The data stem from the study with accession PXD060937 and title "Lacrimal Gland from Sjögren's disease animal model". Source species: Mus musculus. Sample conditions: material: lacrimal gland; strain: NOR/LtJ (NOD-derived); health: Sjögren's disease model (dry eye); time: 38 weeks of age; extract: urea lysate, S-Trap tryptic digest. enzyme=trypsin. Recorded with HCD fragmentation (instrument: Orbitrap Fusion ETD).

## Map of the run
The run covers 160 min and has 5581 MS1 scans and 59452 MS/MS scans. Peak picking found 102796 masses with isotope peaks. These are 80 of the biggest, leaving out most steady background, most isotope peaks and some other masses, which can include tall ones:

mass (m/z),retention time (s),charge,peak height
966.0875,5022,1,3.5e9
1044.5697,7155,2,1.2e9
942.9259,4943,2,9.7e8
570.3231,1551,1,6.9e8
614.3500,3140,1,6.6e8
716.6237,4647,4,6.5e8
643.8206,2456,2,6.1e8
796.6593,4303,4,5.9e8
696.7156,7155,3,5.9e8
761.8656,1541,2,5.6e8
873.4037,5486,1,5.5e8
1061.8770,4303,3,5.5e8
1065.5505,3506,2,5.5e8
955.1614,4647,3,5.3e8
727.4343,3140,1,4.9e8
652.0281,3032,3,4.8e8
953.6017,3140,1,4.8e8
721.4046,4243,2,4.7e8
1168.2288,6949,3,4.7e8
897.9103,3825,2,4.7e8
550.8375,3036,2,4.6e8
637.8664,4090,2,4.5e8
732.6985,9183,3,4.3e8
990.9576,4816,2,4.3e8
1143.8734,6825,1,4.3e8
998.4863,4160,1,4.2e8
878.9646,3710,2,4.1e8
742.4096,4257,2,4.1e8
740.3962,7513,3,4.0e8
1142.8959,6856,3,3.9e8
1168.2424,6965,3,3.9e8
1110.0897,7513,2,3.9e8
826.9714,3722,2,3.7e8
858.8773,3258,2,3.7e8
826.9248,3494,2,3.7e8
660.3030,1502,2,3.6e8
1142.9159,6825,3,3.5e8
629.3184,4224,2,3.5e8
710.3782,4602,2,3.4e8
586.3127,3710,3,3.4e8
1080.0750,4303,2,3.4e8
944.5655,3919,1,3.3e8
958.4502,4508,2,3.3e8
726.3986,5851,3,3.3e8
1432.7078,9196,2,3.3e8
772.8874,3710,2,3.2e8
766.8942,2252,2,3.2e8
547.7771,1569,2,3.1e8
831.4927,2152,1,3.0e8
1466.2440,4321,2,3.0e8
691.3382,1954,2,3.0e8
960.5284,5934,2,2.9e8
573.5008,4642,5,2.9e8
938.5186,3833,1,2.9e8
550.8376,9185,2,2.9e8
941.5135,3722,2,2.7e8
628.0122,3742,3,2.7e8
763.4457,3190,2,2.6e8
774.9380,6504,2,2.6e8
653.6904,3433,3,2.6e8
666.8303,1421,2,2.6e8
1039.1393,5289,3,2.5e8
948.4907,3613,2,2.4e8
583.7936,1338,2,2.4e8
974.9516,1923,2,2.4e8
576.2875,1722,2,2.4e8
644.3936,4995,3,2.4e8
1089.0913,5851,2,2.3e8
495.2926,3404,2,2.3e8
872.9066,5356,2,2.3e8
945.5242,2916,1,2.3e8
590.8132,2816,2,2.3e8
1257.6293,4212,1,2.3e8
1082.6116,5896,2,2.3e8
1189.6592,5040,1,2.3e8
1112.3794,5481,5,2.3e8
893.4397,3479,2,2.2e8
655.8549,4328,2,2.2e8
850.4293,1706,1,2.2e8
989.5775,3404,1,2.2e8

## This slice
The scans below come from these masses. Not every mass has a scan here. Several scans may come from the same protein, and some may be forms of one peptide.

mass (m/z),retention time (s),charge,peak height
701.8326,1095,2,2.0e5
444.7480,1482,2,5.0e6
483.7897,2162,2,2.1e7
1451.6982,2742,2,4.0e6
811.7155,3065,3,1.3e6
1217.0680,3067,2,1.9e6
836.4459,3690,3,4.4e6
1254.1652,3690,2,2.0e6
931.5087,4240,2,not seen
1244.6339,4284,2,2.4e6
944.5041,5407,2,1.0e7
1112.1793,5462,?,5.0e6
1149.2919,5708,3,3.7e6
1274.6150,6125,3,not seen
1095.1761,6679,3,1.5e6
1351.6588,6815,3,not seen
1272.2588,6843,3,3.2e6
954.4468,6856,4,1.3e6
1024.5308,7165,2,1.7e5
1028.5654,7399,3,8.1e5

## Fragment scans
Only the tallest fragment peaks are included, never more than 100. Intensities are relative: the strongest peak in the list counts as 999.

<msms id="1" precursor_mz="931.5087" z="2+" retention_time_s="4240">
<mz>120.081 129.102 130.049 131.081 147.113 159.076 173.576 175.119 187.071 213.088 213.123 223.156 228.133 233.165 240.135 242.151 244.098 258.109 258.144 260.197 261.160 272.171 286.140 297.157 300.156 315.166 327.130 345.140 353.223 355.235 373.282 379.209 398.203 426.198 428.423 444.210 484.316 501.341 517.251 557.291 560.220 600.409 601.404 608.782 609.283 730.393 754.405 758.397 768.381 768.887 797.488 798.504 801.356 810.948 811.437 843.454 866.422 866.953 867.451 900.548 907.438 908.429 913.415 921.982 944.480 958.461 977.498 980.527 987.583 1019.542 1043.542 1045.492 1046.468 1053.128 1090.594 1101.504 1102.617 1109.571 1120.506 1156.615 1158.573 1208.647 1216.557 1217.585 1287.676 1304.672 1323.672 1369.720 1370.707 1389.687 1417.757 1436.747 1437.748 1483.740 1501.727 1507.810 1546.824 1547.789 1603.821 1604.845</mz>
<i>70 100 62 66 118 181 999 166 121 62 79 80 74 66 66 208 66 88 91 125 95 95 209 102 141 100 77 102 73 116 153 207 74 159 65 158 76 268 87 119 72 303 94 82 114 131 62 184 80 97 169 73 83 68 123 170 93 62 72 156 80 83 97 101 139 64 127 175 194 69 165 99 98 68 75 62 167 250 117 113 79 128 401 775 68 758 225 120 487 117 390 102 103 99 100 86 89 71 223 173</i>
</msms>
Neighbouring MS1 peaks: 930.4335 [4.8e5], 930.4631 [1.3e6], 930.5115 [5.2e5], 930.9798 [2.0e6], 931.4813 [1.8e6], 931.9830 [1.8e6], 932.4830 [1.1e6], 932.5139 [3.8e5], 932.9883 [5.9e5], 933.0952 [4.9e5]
Best hit: LQLALDVEHLGEQIQR [probable, 90%]
Annotated peaks: 1109.571: y9+; 1323.672: y11+; 1603.821: y14-NH3+; 242.151: b2+; 980.527: y8+; 843.454: y7+; 175.119: y1+; 730.393: y6+; 1208.647: y10+; 355.235: b3+; 1437.748: y12+ 13C; 1436.747: y12+; 1507.810: y13+; 1019.542: b9+; 810.948: y14++; 754.405: y13++
Probable second peptide in the scan: SAVGELSDDSSNVVQLIK [z=2] - 147.113: y1+; 159.076: b2+; 258.144: b3+; 260.197: y2+; 315.166: b4+; 373.282: y3+; 444.210: b5+; 501.341: y4+; 557.291: b6+; 600.409: y5+; 987.583: y9+; 1102.617: y10+; 1304.672: y12+; 1417.757: y13+

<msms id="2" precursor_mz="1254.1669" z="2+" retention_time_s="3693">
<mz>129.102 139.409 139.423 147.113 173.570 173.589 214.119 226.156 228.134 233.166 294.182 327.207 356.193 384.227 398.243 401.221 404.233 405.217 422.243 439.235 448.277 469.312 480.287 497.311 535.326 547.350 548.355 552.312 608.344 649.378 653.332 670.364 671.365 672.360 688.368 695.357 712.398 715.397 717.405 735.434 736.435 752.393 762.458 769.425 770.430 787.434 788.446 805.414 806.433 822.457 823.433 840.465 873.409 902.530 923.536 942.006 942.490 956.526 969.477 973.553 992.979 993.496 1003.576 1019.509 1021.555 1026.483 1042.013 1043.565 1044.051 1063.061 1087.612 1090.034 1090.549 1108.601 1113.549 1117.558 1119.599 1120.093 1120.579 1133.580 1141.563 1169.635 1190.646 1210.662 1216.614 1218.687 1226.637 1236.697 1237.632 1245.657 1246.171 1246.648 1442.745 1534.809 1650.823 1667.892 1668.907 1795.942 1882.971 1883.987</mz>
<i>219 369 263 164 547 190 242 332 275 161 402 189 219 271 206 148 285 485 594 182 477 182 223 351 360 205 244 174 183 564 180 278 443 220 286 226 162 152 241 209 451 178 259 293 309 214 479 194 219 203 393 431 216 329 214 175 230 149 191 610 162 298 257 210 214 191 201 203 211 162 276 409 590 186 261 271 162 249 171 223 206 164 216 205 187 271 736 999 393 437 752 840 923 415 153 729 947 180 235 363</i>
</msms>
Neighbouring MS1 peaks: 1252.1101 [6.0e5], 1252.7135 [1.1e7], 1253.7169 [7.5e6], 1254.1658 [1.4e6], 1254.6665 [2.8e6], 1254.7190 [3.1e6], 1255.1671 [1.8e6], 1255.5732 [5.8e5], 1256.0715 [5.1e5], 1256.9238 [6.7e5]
Best hit: GLVNLQSGAPKPEENPNLNIQFK [secure, 99%]
Annotated peaks: 1668.907: y14+ 13C; 1442.745: y12+; 1667.892: y14+; 973.553: y8+; 422.243: y3+; 649.378: y5+; 405.217: y3-NH3+; 1245.657: precursor-NH3++; 840.465: b9+; 1534.809: b15+; 294.182: y2+; 823.433: b9-NH3+; 1883.987: y17+ 13C; 535.326: y4+; 497.311: b5+; 769.425: b8+; 404.233: y3-H2O+; 1087.612: y9+; 384.227: b4+; 762.458: y6+; 1120.093: y20++ 13C; 1882.971: y17+; 480.287: b5-NH3+; 356.193: internal NLQ; 129.102: y1-H2O+; 1043.565: b20++; 822.457: b9-H2O+; 327.207: internal LVN; 608.344: b6-NH3+; 439.235: internal NPNL; 1795.942: y16+; 752.393: b8-NH3+; 942.006: y17++; 147.113: y1+; 712.398: b7+; 1119.599: y20++; 956.526: y8-NH3+

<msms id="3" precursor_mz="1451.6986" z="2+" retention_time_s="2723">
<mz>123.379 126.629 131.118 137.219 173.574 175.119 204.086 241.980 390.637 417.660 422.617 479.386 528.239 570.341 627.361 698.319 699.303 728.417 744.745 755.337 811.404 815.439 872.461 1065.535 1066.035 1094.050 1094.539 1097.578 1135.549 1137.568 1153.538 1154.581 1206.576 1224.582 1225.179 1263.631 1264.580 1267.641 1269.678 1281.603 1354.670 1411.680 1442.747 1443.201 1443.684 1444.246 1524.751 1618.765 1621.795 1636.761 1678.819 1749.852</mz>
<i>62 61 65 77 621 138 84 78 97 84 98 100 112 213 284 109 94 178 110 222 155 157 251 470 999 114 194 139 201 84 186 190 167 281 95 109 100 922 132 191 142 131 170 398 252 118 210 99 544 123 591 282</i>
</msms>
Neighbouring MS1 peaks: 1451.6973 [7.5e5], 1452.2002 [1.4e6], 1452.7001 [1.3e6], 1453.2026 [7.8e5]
Best hit: GPTGSAGTSGPP[Oxidation]GLAGPP[Oxidation]GSP[Oxidation]GPQGSTGPQGIR [favoured, 70%]
Annotated peaks: 1066.035: y23++ 13C; 1267.641: y13+; 1678.819: y18+; 1621.795: y17+; 1065.535: y23++; 1443.201: precursor-NH3++; 627.361: y6+; 1749.852: y19+; 1224.582: b15+; 872.461: y9+; 755.337: b10-H2O+; 570.341: y5+; 1524.751: y16+; 1135.549: b14-H2O+; 1281.603: b16+; 1154.581: y12+; 1153.538: b14+; 728.417: y7+; 1206.576: b15-H2O+; 815.439: y8+; 811.404: y17++; 1354.670: y14+; 1097.578: y11+; 175.119: y1+; 1411.680: y15+; 1094.050: y24++; 528.239: b7+; 698.319: b9-H2O+; 1137.568: y25++

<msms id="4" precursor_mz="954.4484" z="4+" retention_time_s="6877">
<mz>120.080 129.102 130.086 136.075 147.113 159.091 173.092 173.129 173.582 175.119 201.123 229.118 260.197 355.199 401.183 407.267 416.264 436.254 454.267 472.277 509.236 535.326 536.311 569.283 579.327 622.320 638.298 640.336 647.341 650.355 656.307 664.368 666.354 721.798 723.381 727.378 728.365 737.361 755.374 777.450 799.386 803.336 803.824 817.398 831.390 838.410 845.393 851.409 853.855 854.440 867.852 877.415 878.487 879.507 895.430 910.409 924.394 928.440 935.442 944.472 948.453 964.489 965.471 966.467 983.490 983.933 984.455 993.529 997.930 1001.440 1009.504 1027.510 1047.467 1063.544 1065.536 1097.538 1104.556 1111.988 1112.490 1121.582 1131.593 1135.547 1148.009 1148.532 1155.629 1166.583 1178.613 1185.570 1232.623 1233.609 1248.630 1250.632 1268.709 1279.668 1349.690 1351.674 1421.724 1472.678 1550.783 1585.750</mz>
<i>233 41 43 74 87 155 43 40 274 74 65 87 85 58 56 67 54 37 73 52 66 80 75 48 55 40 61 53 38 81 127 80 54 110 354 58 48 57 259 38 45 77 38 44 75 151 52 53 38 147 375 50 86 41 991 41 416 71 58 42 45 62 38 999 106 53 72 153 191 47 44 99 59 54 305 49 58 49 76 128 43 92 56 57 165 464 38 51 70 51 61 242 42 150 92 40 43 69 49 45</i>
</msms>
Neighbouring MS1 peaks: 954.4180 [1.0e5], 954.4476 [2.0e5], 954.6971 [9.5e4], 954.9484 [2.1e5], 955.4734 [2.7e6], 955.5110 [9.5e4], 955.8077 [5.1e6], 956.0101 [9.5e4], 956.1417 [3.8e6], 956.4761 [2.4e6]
Best hit: ATPPQIVNGNHYC[Methylthio]GDYELFVEAVEQDTLQEFLK picked at isotope +1 [uncertain, 50%]; else ATPPQIVN[Deamidated]GNHYC[Methylthio]GDYELFVEAVEQDTLQEFLK [outside chance, 30%]; else ATPPQIVNGN[Deamidated]HYC[Methylthio]GDYELFVEAVEQDTLQEFLK [outside chance, 5%]
Deamidation and a 13C precursor both add about 1 Da.
Annotated peaks, taking the likeliest candidate: 1250.632: y10+; 120.080: immonium F; 993.529: y8+; 1121.582: y9+; 1349.690: y11+; 147.113: y1+; 878.487: b9+; 260.197: y2+; 664.368: y5+; 536.311: y4+; 136.075: immonium Y; 1232.623: y10-H2O+; 407.267: y3+; 1104.556: y9-NH3+; 666.354: y11-H2O++; 1233.609: y10-NH3+; 1001.440: b18-NH3++; 130.086: y1-NH3+; 173.092: b2+; 129.102: y1-H2O+; 647.341: y5-NH3+; 777.450: y6+

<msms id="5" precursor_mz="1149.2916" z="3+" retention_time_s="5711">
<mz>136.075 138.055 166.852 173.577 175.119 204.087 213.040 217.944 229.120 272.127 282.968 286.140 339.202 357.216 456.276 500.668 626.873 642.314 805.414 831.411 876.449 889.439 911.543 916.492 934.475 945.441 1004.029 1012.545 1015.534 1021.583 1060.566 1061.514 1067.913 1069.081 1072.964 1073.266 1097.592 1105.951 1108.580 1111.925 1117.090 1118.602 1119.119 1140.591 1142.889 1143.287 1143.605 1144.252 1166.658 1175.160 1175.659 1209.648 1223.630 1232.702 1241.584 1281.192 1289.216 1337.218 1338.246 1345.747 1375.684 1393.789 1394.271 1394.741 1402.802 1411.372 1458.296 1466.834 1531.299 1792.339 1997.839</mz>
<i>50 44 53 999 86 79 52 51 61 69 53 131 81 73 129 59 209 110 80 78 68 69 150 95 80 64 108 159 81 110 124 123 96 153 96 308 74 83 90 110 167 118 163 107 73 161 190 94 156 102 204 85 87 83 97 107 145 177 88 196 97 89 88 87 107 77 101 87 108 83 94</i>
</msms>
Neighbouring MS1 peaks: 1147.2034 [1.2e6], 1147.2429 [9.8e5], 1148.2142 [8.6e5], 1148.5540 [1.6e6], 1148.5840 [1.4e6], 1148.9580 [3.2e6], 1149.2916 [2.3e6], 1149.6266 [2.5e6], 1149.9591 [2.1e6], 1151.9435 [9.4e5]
Best hit: IDGVEQLNNILVIGMTNRPDLIDEALLRPGR picked at isotope +1 [probable, 90%]
Annotated peaks: 626.873: y11++; 1175.659: y21++ 13C; 1345.747: y24++; 1337.218: y24-NH3++; 1143.287: precursor-NH3+++; 1012.545: y18++; 1166.658: y21-NH3++; 1069.081: y19++; 911.543: y8+; 286.140: b3+; 456.276: y8++; 1060.566: y19-NH3++; 642.314: b6+; 1004.029: y18-NH3++; 1175.160: y21++; 175.119: y1+; 1209.648: b11+; 272.127: internal DGV; 229.120: b2+

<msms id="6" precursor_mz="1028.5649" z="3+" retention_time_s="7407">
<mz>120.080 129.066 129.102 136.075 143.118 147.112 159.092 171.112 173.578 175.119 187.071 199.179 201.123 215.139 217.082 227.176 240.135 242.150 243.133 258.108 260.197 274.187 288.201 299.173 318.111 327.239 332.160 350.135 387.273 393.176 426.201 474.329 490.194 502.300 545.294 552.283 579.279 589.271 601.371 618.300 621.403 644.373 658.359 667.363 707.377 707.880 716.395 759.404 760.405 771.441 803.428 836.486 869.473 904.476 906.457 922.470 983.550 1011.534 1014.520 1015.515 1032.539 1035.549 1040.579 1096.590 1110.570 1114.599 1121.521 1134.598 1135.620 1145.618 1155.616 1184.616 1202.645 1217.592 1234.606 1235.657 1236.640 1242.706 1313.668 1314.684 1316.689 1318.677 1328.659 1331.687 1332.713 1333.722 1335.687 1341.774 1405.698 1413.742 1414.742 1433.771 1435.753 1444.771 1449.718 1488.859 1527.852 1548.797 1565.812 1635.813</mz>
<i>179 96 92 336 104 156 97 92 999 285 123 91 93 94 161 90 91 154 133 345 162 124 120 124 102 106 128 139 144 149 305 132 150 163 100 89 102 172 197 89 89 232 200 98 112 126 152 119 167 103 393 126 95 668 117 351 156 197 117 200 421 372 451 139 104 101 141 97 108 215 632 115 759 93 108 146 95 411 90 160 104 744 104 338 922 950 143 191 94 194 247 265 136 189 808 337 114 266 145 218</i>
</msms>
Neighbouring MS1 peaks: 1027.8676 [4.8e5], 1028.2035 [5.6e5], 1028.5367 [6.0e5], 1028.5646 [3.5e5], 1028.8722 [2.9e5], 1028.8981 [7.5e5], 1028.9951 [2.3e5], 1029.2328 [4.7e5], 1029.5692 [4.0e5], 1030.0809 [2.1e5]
Best hit: IAGITAMLQQSLEGLLLEGLQTSDVDIVR [secure, 99%]
Annotated peaks: 1202.645: y11+; 904.476: y8+; 1032.539: y9+; 803.428: y7+; 1331.687: y12+; 175.119: y1+; 1414.742: b14+ 13C; 1145.618: y10+; 1015.515: y9-NH3+; 658.359: b7+; 601.371: y5+; 1413.742: b14+; 1444.771: y13+; 502.300: y4+; 1314.684: y24++; 242.150: b3+; 716.395: y6+; 387.273: y3+; 1096.590: b11-H2O+; 274.187: y2+; 299.173: internal GLQ; 1014.520: y9-H2O+; 1184.616: y11-H2O+; 771.441: b8+; 1114.599: b11+; 1313.668: y12-H2O+
Probable second peptide in the scan: AGEYSVMYDGFNTFTILK [z=2] - 129.066: b2+; 147.112: y1+; 258.108: b3+; 260.197: y2+; 474.329: y4+; 621.403: y5+; 836.486: y7+; 1040.579: y9+; 1318.677: y11+; 1449.718: y12+; 1635.813: y14+

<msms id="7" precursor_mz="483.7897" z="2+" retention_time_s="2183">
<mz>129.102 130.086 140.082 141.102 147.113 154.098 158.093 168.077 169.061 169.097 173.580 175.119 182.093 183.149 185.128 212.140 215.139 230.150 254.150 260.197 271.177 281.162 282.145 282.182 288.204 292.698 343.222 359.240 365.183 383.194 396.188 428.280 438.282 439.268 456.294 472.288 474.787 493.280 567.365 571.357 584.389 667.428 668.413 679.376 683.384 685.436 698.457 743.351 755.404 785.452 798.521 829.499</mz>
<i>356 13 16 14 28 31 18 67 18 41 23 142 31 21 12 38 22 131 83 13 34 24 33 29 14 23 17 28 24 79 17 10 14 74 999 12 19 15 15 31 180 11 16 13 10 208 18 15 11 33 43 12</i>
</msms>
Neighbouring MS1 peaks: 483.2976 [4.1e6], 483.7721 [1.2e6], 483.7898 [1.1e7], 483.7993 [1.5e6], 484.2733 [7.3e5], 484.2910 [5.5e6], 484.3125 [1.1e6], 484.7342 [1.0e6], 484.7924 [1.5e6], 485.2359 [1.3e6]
Best hit: QLGPAQPKK [outside chance, 30%]; else KPLQDIPR [outside chance, 15%]
More than one sequence is compatible with the scan.
Annotated peaks, taking the likeliest candidate: 129.102: y1-H2O+; 271.177: a3+; 282.145: b3-NH3+; 571.357: y5+; 147.113: y1+; 281.162: b3-H2O+; 474.787: precursor-H2O++; 668.413: y6+; 130.086: y1-NH3+

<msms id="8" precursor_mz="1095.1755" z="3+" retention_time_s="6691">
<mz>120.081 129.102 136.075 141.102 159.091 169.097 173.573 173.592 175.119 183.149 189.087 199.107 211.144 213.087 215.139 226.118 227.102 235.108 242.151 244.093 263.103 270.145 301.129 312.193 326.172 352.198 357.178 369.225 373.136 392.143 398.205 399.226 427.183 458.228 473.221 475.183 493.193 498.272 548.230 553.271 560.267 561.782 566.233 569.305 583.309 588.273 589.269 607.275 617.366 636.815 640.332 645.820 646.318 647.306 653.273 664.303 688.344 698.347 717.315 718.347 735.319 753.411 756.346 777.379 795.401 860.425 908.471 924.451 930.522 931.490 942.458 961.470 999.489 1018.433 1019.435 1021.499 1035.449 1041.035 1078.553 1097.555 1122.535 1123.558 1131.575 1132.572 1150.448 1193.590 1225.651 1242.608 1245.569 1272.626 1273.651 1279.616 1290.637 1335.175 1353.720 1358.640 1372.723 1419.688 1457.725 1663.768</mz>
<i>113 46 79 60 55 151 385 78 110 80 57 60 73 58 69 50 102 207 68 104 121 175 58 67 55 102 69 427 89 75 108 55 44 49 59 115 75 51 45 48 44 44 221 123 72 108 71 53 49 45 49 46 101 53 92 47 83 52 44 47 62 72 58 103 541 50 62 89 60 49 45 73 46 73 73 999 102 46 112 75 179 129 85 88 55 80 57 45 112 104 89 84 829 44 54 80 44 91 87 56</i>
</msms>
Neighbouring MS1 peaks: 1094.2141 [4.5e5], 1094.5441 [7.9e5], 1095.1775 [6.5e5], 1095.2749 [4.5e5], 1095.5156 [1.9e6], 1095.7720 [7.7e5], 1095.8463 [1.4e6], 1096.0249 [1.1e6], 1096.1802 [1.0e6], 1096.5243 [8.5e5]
Best hit: DFETLENWMLQTLNEEPATPEPEAEPPR [secure, 99%]
Annotated peaks: 1021.499: y9+; 1290.637: y12+; 795.401: y7+; 369.225: y3+; 235.108: a2+; 1122.535: y10+; 270.145: internal PAT; 169.097: internal PA; 569.305: y5+; 263.103: b2+; 475.183: b4-H2O+; 120.081: immonium F; 175.119: y1+; 398.205: y7++; 588.273: b5-H2O+; 244.093: internal EN; 1272.626: y12-H2O+; 777.379: y7-H2O+; 352.198: y3-NH3+; 227.102: internal EP; 1035.449: b8+; 1419.688: y13+; 924.451: y8+; 373.136: internal NEE; 1193.590: y11+; 392.143: b3+; 493.193: b4+; 1019.435: b8-NH3+ 13C; 1018.433: b8-NH3+; 215.139: internal TL; 357.178: internal LEN; 242.151: internal LQ; 735.319: b6+; 141.102: internal PA-CO; 199.107: internal TP; 301.129: internal NW; 159.091: immonium W; 698.347: y6+; 498.272: y4+; 458.228: internal TLEN; 553.271: y10-NH3++; 645.820: y12++; 636.815: y12-H2O++; 717.315: b6-H2O+; 427.183: internal EEPA; 561.782: y10++

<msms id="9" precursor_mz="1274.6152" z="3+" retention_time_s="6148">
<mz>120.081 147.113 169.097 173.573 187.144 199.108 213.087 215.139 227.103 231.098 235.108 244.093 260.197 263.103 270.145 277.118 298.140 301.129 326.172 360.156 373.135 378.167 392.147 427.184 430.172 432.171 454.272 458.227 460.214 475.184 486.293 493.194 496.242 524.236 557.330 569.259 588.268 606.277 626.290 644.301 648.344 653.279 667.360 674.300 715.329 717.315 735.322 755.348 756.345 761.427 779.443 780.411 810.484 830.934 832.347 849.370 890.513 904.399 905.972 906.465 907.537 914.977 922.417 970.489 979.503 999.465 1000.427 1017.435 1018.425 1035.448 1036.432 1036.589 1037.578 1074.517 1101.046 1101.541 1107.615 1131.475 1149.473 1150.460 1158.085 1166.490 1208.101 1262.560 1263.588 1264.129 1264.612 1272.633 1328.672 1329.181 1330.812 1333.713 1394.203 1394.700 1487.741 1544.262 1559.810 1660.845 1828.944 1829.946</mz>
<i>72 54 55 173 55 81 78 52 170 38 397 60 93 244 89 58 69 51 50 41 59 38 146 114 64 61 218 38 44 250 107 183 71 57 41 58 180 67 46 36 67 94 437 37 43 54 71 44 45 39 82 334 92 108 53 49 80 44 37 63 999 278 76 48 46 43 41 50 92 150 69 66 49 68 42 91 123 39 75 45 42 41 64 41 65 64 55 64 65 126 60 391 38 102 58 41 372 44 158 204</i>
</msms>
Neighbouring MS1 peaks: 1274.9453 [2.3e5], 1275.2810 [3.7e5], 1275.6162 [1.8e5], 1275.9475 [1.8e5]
Against scan 8, the neutral mass is about 538.32 Da heavier. The peaks in common include scan 8's b2+, b3+, b4+, b6+ and b8+. Moved by the same mass, divided by the ion's charge: that scan's y3+ to 907.537 (y8+ here), y4+ to 1036.589 (y9+ here), y5+ to 1107.615 (y10+ here), y7+ to 1333.713 (y12+ here), y7++ to 667.360 (y12++ here).
Best hit: DFETLENWMLQTLNEEPATPEPEAEPPRAPELK [secure, 99%]
Annotated peaks: 907.537: y8+; 667.360: y12++; 235.108: a2+; 1333.713: y12+; 1559.810: y14+; 780.411: y14++; 914.977: y17++; 475.184: b4-H2O+; 263.103: b2+; 454.272: y8++; 1829.946: y17+ 13C; 493.194: b4+; 588.268: b5-H2O+; 227.103: internal EP; 1828.944: y17+; 1035.448: b8+; 392.147: b3+; 1329.181: y24++ 13C; 1107.615: y10+; 427.184: internal EEPA; 830.934: y15++; 486.293: y4+; 1394.700: y25++ 13C; 653.279: internal PEPEAE; 260.197: y2+; 810.484: y7+; 1018.425: b8-NH3+; 1101.541: y20++ 13C; 270.145: internal PAT; 199.108: internal TP; 890.513: y8-NH3+; 213.087: internal ET-H2O; 120.081: immonium F; 735.322: b6+; 496.242: internal PATPE; 298.140: internal EPA; 606.277: b5+; 648.344: internal PPRAPE; 1036.589: y9+; 1328.672: y24++; 1208.101: y22++; 430.172: internal ENW; 906.465: y17-NH3++; 432.171: internal NWM; 244.093: internal EN; 373.135: internal NEE; 277.118: internal FE; 524.236: internal PEPEA; 169.097: internal PA; 187.144: internal TL-CO; 717.315: b6-H2O+; 147.113: y1+; 832.347: b7-NH3+; 215.139: internal TL; 301.129: internal NW; 1017.435: b8-H2O+; 849.370: b7+; 970.489: y18-H2O++; 979.503: y18++; 1660.845: y15+; 1101.046: y20++; 1166.490: b9+; 557.330: y5+; 360.156: internal FET-H2O; 1544.262: y27++; 458.227: internal TLEN; 1394.203: y25++; 378.167: internal FET; 231.098: internal ET; 905.972: y17-H2O++

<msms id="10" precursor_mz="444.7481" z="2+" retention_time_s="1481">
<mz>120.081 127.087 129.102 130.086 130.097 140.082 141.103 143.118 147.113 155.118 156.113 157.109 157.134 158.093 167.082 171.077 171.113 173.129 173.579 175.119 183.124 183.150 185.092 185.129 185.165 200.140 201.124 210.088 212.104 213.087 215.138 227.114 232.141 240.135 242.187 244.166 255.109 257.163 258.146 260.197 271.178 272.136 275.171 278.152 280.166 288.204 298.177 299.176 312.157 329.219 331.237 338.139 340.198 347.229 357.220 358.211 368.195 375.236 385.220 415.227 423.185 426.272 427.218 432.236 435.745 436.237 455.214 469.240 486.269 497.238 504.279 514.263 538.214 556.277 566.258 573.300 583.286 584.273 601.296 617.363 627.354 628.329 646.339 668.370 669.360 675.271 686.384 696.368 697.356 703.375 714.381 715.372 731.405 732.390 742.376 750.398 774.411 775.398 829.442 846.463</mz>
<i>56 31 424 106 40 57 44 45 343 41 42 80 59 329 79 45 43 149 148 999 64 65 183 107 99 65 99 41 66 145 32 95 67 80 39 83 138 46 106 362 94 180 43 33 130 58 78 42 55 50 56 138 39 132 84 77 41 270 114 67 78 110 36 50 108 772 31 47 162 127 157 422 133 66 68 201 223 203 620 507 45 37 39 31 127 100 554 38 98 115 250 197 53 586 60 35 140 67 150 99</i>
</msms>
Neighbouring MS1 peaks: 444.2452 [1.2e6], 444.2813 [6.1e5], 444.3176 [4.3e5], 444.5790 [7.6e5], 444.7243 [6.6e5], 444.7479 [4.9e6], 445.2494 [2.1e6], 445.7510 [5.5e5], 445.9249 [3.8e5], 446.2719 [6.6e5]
Best hit: RDLESLR [secure, 99%]
Annotated peaks: 175.119: y1+; 436.237: precursor-NH3++; 601.296: b5+; 732.390: y6+; 686.384: a6+; 617.363: y5+; 514.263: b4+; 158.093: y1-NH3+; 375.236: y3+; 714.381: b6+; 583.286: b5-H2O+; 584.273: b5-NH3+; 573.300: a5+; 272.136: b2+; 486.269: y4-H2O+; 504.279: y4+; 173.129: internal SL-CO; 255.109: b2-NH3+; 497.238: b4-NH3+; 385.220: b3+; 435.745: precursor-H2O++; 201.124: internal SL; 697.356: b6-NH3+; 271.178: y2-NH3+; 157.109: y1-H2O+; 358.211: y3-NH3+; 288.204: y2+; 368.195: b3-NH3+; 696.368: b6-H2O+

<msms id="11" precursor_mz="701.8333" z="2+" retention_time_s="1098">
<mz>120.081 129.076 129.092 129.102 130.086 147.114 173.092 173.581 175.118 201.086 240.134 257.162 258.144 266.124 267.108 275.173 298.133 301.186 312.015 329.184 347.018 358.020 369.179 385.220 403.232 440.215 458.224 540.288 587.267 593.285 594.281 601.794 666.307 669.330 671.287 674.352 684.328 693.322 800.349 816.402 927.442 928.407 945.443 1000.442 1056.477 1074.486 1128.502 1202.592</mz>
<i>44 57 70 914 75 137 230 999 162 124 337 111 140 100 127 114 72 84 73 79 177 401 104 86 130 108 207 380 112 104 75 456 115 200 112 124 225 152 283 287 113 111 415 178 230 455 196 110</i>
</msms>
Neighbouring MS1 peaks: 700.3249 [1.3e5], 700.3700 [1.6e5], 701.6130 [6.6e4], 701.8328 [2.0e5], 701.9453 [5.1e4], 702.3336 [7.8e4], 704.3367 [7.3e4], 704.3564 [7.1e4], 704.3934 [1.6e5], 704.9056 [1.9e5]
Best hit: AEKEEFEHQQK [secure, 99%]
Annotated peaks: 129.102: y1-H2O+; 601.794: y9++; 1074.486: y8+; 945.443: y7+; 540.288: y4+; 816.402: y6+; 1056.477: y8-H2O+; 173.092: a2+; 458.224: b4+; 669.330: y5+; 1128.502: b9+; 1000.442: b8+; 693.322: precursor-NH3++; 258.144: y2-NH3+; 147.114: y1+; 403.232: y3+; 267.108: internal EH; 201.086: b2+; 666.307: y10++; 275.173: y2+; 927.442: y7-H2O+; 587.267: b5+; 928.407: y7-NH3+; 257.162: y2-H2O+; 1202.592: y9+; 440.215: b4-H2O+; 593.285: y9-NH3++; 266.124: internal HQ; 385.220: y3-H2O+; 301.186: a3+; 329.184: b3+; 130.086: y1-NH3+; 120.081: immonium F

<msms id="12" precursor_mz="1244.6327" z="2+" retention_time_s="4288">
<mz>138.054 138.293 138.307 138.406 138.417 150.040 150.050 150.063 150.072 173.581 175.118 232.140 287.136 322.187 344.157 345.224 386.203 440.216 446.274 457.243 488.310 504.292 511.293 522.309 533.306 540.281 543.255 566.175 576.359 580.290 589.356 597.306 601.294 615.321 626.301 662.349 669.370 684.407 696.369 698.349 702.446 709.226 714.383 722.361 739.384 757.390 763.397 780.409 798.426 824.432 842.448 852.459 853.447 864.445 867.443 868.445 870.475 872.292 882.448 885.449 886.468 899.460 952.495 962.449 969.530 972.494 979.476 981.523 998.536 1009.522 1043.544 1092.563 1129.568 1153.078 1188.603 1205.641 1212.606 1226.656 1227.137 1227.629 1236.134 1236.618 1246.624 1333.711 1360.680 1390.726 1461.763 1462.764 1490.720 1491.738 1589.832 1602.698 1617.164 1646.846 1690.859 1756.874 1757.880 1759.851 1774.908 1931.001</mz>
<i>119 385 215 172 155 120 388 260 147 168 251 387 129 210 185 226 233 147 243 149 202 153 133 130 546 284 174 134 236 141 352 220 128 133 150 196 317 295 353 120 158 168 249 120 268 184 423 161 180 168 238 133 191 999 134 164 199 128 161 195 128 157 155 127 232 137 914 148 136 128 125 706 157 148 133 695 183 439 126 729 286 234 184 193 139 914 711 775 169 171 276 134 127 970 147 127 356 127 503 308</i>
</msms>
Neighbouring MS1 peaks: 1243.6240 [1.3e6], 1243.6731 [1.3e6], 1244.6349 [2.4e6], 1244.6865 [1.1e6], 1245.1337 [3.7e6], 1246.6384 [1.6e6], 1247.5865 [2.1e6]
Best hit: LGSQATGVQGQAGQLLDTTESTLGR [secure, 99%]
Annotated peaks: 864.445: y8+; 1646.846: y16+; 1390.726: y13+; 979.476: y9+; 1462.764: y14+ 13C; 1461.763: y14+; 1092.563: y10+; 1205.641: y11+; 533.306: y5+; 1774.908: y17+; 763.397: y7+; 232.140: y2+; 1757.880: y17-NH3+; 696.369: b8-H2O+; 1931.001: y19+; 1236.134: precursor-NH3++; 540.281: b6-H2O+; 1589.832: y15+; 175.118: y1+; 714.383: b8+; 446.274: y4+; 842.448: b9+; 386.203: b4+; 345.224: y3+; 597.306: b7-H2O+; 662.349: y6+; 1333.711: y12+; 344.157: internal GSQA; 824.432: b9-H2O+; 882.448: b10-NH3+; 899.460: b10+; 457.243: b5+; 440.216: b5-NH3+; 1188.603: y11-NH3+; 615.321: b7+; 287.136: internal SQA; 1009.522: b11-H2O+; 1756.874: y17-H2O+; 962.449: y9-NH3+; 1043.544: y21-NH3++

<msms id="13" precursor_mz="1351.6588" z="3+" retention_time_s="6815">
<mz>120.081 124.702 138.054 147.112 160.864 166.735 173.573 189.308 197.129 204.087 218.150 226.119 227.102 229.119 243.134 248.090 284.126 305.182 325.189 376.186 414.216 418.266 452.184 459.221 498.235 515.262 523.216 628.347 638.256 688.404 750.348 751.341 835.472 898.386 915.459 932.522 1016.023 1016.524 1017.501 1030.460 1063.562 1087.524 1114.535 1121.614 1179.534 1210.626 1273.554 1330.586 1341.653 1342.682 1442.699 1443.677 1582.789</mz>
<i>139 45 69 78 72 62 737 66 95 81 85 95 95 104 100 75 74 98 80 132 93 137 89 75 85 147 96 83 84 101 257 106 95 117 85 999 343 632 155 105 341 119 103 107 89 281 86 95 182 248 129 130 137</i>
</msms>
Best hit: EGPEGANLFIYHLPQEFGDQDILQMFMPFGNVISAK [probable, 90%]
Annotated peaks: 932.522: y9+; 1063.562: y10+; 1210.626: y11+; 750.348: b8-H2O+; 1341.653: y12+; 515.262: internal PFGNV; 120.081: immonium F; 1582.789: y14+; 418.266: y4+; 898.386: b9-NH3+; 229.119: internal DI; 688.404: y7+; 305.182: y3+; 523.216: b6-H2O+; 226.119: internal PQ; 227.102: internal PE; 835.472: y8+; 414.216: internal IYH; 1179.534: b21++; 452.184: b5-H2O+; 218.150: y2+; 628.347: internal PFGNVI; 147.112: y1+; 284.126: b3+

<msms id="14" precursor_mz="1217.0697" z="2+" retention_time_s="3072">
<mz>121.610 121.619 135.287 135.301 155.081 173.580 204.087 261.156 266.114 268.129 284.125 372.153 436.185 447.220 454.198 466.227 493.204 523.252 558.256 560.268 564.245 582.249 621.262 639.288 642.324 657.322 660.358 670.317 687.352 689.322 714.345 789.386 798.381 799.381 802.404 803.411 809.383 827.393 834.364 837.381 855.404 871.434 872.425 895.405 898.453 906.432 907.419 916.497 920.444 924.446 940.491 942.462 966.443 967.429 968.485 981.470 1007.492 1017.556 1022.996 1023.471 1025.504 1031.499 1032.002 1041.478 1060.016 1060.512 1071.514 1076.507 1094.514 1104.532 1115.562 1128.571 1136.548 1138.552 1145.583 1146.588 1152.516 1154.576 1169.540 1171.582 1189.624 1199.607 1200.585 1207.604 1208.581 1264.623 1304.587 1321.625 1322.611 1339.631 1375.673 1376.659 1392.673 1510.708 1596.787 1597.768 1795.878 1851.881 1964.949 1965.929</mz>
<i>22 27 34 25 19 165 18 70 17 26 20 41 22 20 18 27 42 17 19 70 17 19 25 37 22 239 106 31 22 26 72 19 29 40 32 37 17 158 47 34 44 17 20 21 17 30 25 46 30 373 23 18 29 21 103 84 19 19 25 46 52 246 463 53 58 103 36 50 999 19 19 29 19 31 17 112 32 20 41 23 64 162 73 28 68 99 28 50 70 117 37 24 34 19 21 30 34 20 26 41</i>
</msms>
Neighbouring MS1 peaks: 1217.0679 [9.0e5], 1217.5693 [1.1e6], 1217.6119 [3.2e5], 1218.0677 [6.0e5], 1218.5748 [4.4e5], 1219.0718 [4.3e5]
Best hit: GEQGPP[Oxidation]GPTGFQGLP[Oxidation]GPP[Oxidation]GPP[Oxidation]GEGGK [probable, 90%]
Annotated peaks: 1094.514: y12+; 1032.002: y22++ 13C; 924.446: y10+; 1031.499: y22++; 657.322: y7+; 827.393: y9+; 1339.631: b14+; 1060.512: y23++ 13C; 1264.623: y14+; 981.470: y11+; 714.345: y8+; 1322.611: b14-NH3+; 560.268: y6+; 261.156: y3+; 1060.016: y23++; 1041.478: b11+; 1076.507: y12-H2O+; 1321.625: b14-H2O+; 1023.471: b11-H2O+; 372.153: b4+; 1169.540: b12+; 1375.673: y15-NH3+; 837.381: b9+; 1392.673: y15+; 1152.516: b12-NH3+; 906.432: y10-H2O+; 1207.604: y13+; 1964.949: y21+; 268.129: internal GPP[Oxidation]; 621.262: b7-H2O+; 1022.996: y22-NH3++; 907.419: y10-NH3+; 1596.787: y17+; 447.220: y5+; 1851.881: y20+; 582.249: b6+; 155.081: internal GP; 454.198: internal PP[Oxidation]GEG; 523.252: internal PP[Oxidation]GPTG; 564.245: b6-H2O+; 809.383: y9-H2O+

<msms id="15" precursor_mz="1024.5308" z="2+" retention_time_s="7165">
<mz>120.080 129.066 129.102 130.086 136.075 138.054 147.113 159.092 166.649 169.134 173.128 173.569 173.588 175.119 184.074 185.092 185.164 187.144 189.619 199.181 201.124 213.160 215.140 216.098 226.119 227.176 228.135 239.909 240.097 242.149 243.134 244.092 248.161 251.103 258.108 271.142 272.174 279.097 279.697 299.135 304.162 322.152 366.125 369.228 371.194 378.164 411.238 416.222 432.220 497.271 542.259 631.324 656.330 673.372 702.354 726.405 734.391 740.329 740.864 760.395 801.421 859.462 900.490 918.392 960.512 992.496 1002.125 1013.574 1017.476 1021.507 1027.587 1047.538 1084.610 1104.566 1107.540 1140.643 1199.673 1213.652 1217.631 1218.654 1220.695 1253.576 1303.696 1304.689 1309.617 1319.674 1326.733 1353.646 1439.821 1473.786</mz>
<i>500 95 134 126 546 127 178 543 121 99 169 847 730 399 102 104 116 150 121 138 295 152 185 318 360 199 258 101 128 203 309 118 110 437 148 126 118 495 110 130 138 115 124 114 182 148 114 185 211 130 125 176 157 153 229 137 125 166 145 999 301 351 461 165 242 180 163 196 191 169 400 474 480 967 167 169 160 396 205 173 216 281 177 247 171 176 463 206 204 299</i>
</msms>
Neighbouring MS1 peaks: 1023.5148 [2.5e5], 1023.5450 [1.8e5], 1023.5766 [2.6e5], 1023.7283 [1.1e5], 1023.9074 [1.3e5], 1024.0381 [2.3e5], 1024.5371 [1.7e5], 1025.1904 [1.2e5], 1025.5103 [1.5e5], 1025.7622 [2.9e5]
Best hit: RSKTAADTLGSTVSQLQER [probable, 90%]
Annotated peaks: 760.395: y6+; 1104.566: y10+; 1047.538: y9+; 175.119: y1+; 859.462: y7+; 960.512: y8+; 432.220: y3+; 656.330: y5-NH3+; 304.162: y2+

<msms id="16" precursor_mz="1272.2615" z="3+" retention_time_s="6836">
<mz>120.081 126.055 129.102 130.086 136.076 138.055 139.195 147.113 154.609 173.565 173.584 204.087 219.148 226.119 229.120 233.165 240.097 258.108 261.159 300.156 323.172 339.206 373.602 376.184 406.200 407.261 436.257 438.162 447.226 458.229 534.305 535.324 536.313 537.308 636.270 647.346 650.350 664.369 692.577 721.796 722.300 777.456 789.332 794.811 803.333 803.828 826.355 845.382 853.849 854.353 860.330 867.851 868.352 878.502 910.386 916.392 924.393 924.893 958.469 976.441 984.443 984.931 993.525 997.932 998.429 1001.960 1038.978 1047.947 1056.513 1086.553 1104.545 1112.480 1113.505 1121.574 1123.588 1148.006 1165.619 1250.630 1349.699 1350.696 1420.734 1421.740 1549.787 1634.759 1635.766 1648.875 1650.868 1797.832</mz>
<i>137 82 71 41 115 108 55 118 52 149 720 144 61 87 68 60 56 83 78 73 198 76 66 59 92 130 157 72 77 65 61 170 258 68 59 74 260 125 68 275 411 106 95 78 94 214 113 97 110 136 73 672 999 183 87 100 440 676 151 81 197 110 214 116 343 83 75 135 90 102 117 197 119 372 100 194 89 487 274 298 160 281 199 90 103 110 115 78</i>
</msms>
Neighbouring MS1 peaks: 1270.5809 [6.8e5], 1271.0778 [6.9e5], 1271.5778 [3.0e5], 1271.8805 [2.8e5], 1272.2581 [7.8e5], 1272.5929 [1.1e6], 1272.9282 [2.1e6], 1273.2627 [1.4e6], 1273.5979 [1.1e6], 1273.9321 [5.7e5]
Best hit: ATPPQIVN[Deamidated]GNHYC[Methylthio]GDYELFVEAVEQDTLQEFLK [uncertain, 45%]; else ATPPQIVNGNHYC[Methylthio]GDYELFVEAVEQDTLQEFLK picked at isotope +1 [outside chance, 35%]; else ATPPQIVNGN[Deamidated]HYC[Methylthio]GDYELFVEAVEQDTLQEFLK [outside chance, 10%]
Deamidation and a 13C precursor both add about 1 Da.
Annotated peaks, taking the likeliest candidate: 1250.630: y10+; 1121.574: y9+; 1350.696: y11+ 13C; 1349.699: y11+; 650.350: internal PPQIVN[Deamidated]; 536.313: y4+; 993.525: y8+; 1549.787: y13+; 323.172: internal PPQ; 878.502: y7+; 535.324: internal PPQIV; 1420.734: y12+; 436.257: internal PPQI; 120.081: immonium F; 407.261: y3+; 664.369: y5+; 147.113: y1+; 1104.545: y9-NH3+; 136.076: immonium Y; 1648.875: y14+; 777.456: y6+; 406.200: internal YEL; 447.226: internal FVEA; 339.206: internal PQI; 647.346: y5-NH3+; 300.156: internal VEA; 129.102: y1-H2O+; 458.229: internal QDTL; 130.086: y1-NH3+

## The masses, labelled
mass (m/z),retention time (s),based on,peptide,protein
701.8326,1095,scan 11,AEKEEFEHQQK,Hspa8
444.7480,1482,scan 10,RDLESLR,Txndc5
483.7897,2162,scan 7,QLGPAQPKK (only a guess),-
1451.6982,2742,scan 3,GPTGSAGTSGPP[Oxidation]GLAGPP[Oxidation]GSP[Oxidation]GPQGSTGPQGIR (uncertain),"Col5a2, if the peptide is right"
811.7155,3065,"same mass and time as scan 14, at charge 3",GEQGPP[Oxidation]GPTGFQGLP[Oxidation]GPP[Oxidation]GPP[Oxidation]GEGGK,Col5a2
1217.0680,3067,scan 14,GEQGPP[Oxidation]GPTGFQGLP[Oxidation]GPP[Oxidation]GPP[Oxidation]GEGGK,Col5a2
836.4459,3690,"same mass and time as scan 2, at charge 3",GLVNLQSGAPKPEENPNLNIQFK,Ap3m1
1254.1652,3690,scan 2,GLVNLQSGAPKPEENPNLNIQFK,Ap3m1
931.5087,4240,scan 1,LQLALDVEHLGEQIQR,Cog2
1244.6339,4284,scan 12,LGSQATGVQGQAGQLLDTTESTLGR,Lama5
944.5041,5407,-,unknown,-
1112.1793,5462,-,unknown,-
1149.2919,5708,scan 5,IDGVEQLNNILVIGMTNRPDLIDEALLRPGR picked at isotope +1,Nsf
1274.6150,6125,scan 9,DFETLENWMLQTLNEEPATPEPEAEPPRAPELK,Txndc5
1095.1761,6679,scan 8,DFETLENWMLQTLNEEPATPEPEAEPPR,Txndc5
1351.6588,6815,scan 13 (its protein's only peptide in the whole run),EGPEGANLFIYHLPQEFGDQDILQMFMPFGNVISAK,Celf2 (rests on one peptide)
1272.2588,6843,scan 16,ATPPQIVN[Deamidated]GNHYC[Methylthio]GDYELFVEAVEQDTLQEFLK (uncertain),Sh3bgrl3
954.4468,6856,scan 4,ATPPQIVNGNHYC[Methylthio]GDYELFVEAVEQDTLQEFLK picked at isotope +1 (uncertain),Sh3bgrl3
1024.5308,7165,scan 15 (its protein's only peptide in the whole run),RSKTAADTLGSTVSQLQER,Apoa1 (rests on one peptide)
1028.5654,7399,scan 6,IAGITAMLQQSLEGLLLEGLQTSDVDIVR,Cog2

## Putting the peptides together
- Scans 1 and 6: 2 peptides of Conserved oligomeric Golgi complex subunit 2 (Cog2, Q921L5). These scans cover residues 200-228 and 686-701 of its 731 residues.
- Scans 8, 9 and 10: 3 peptides of Thioredoxin domain-containing protein 5 (Txndc5, Q91W90). These scans cover residues 142-174 and 267-273 of its 417 residues.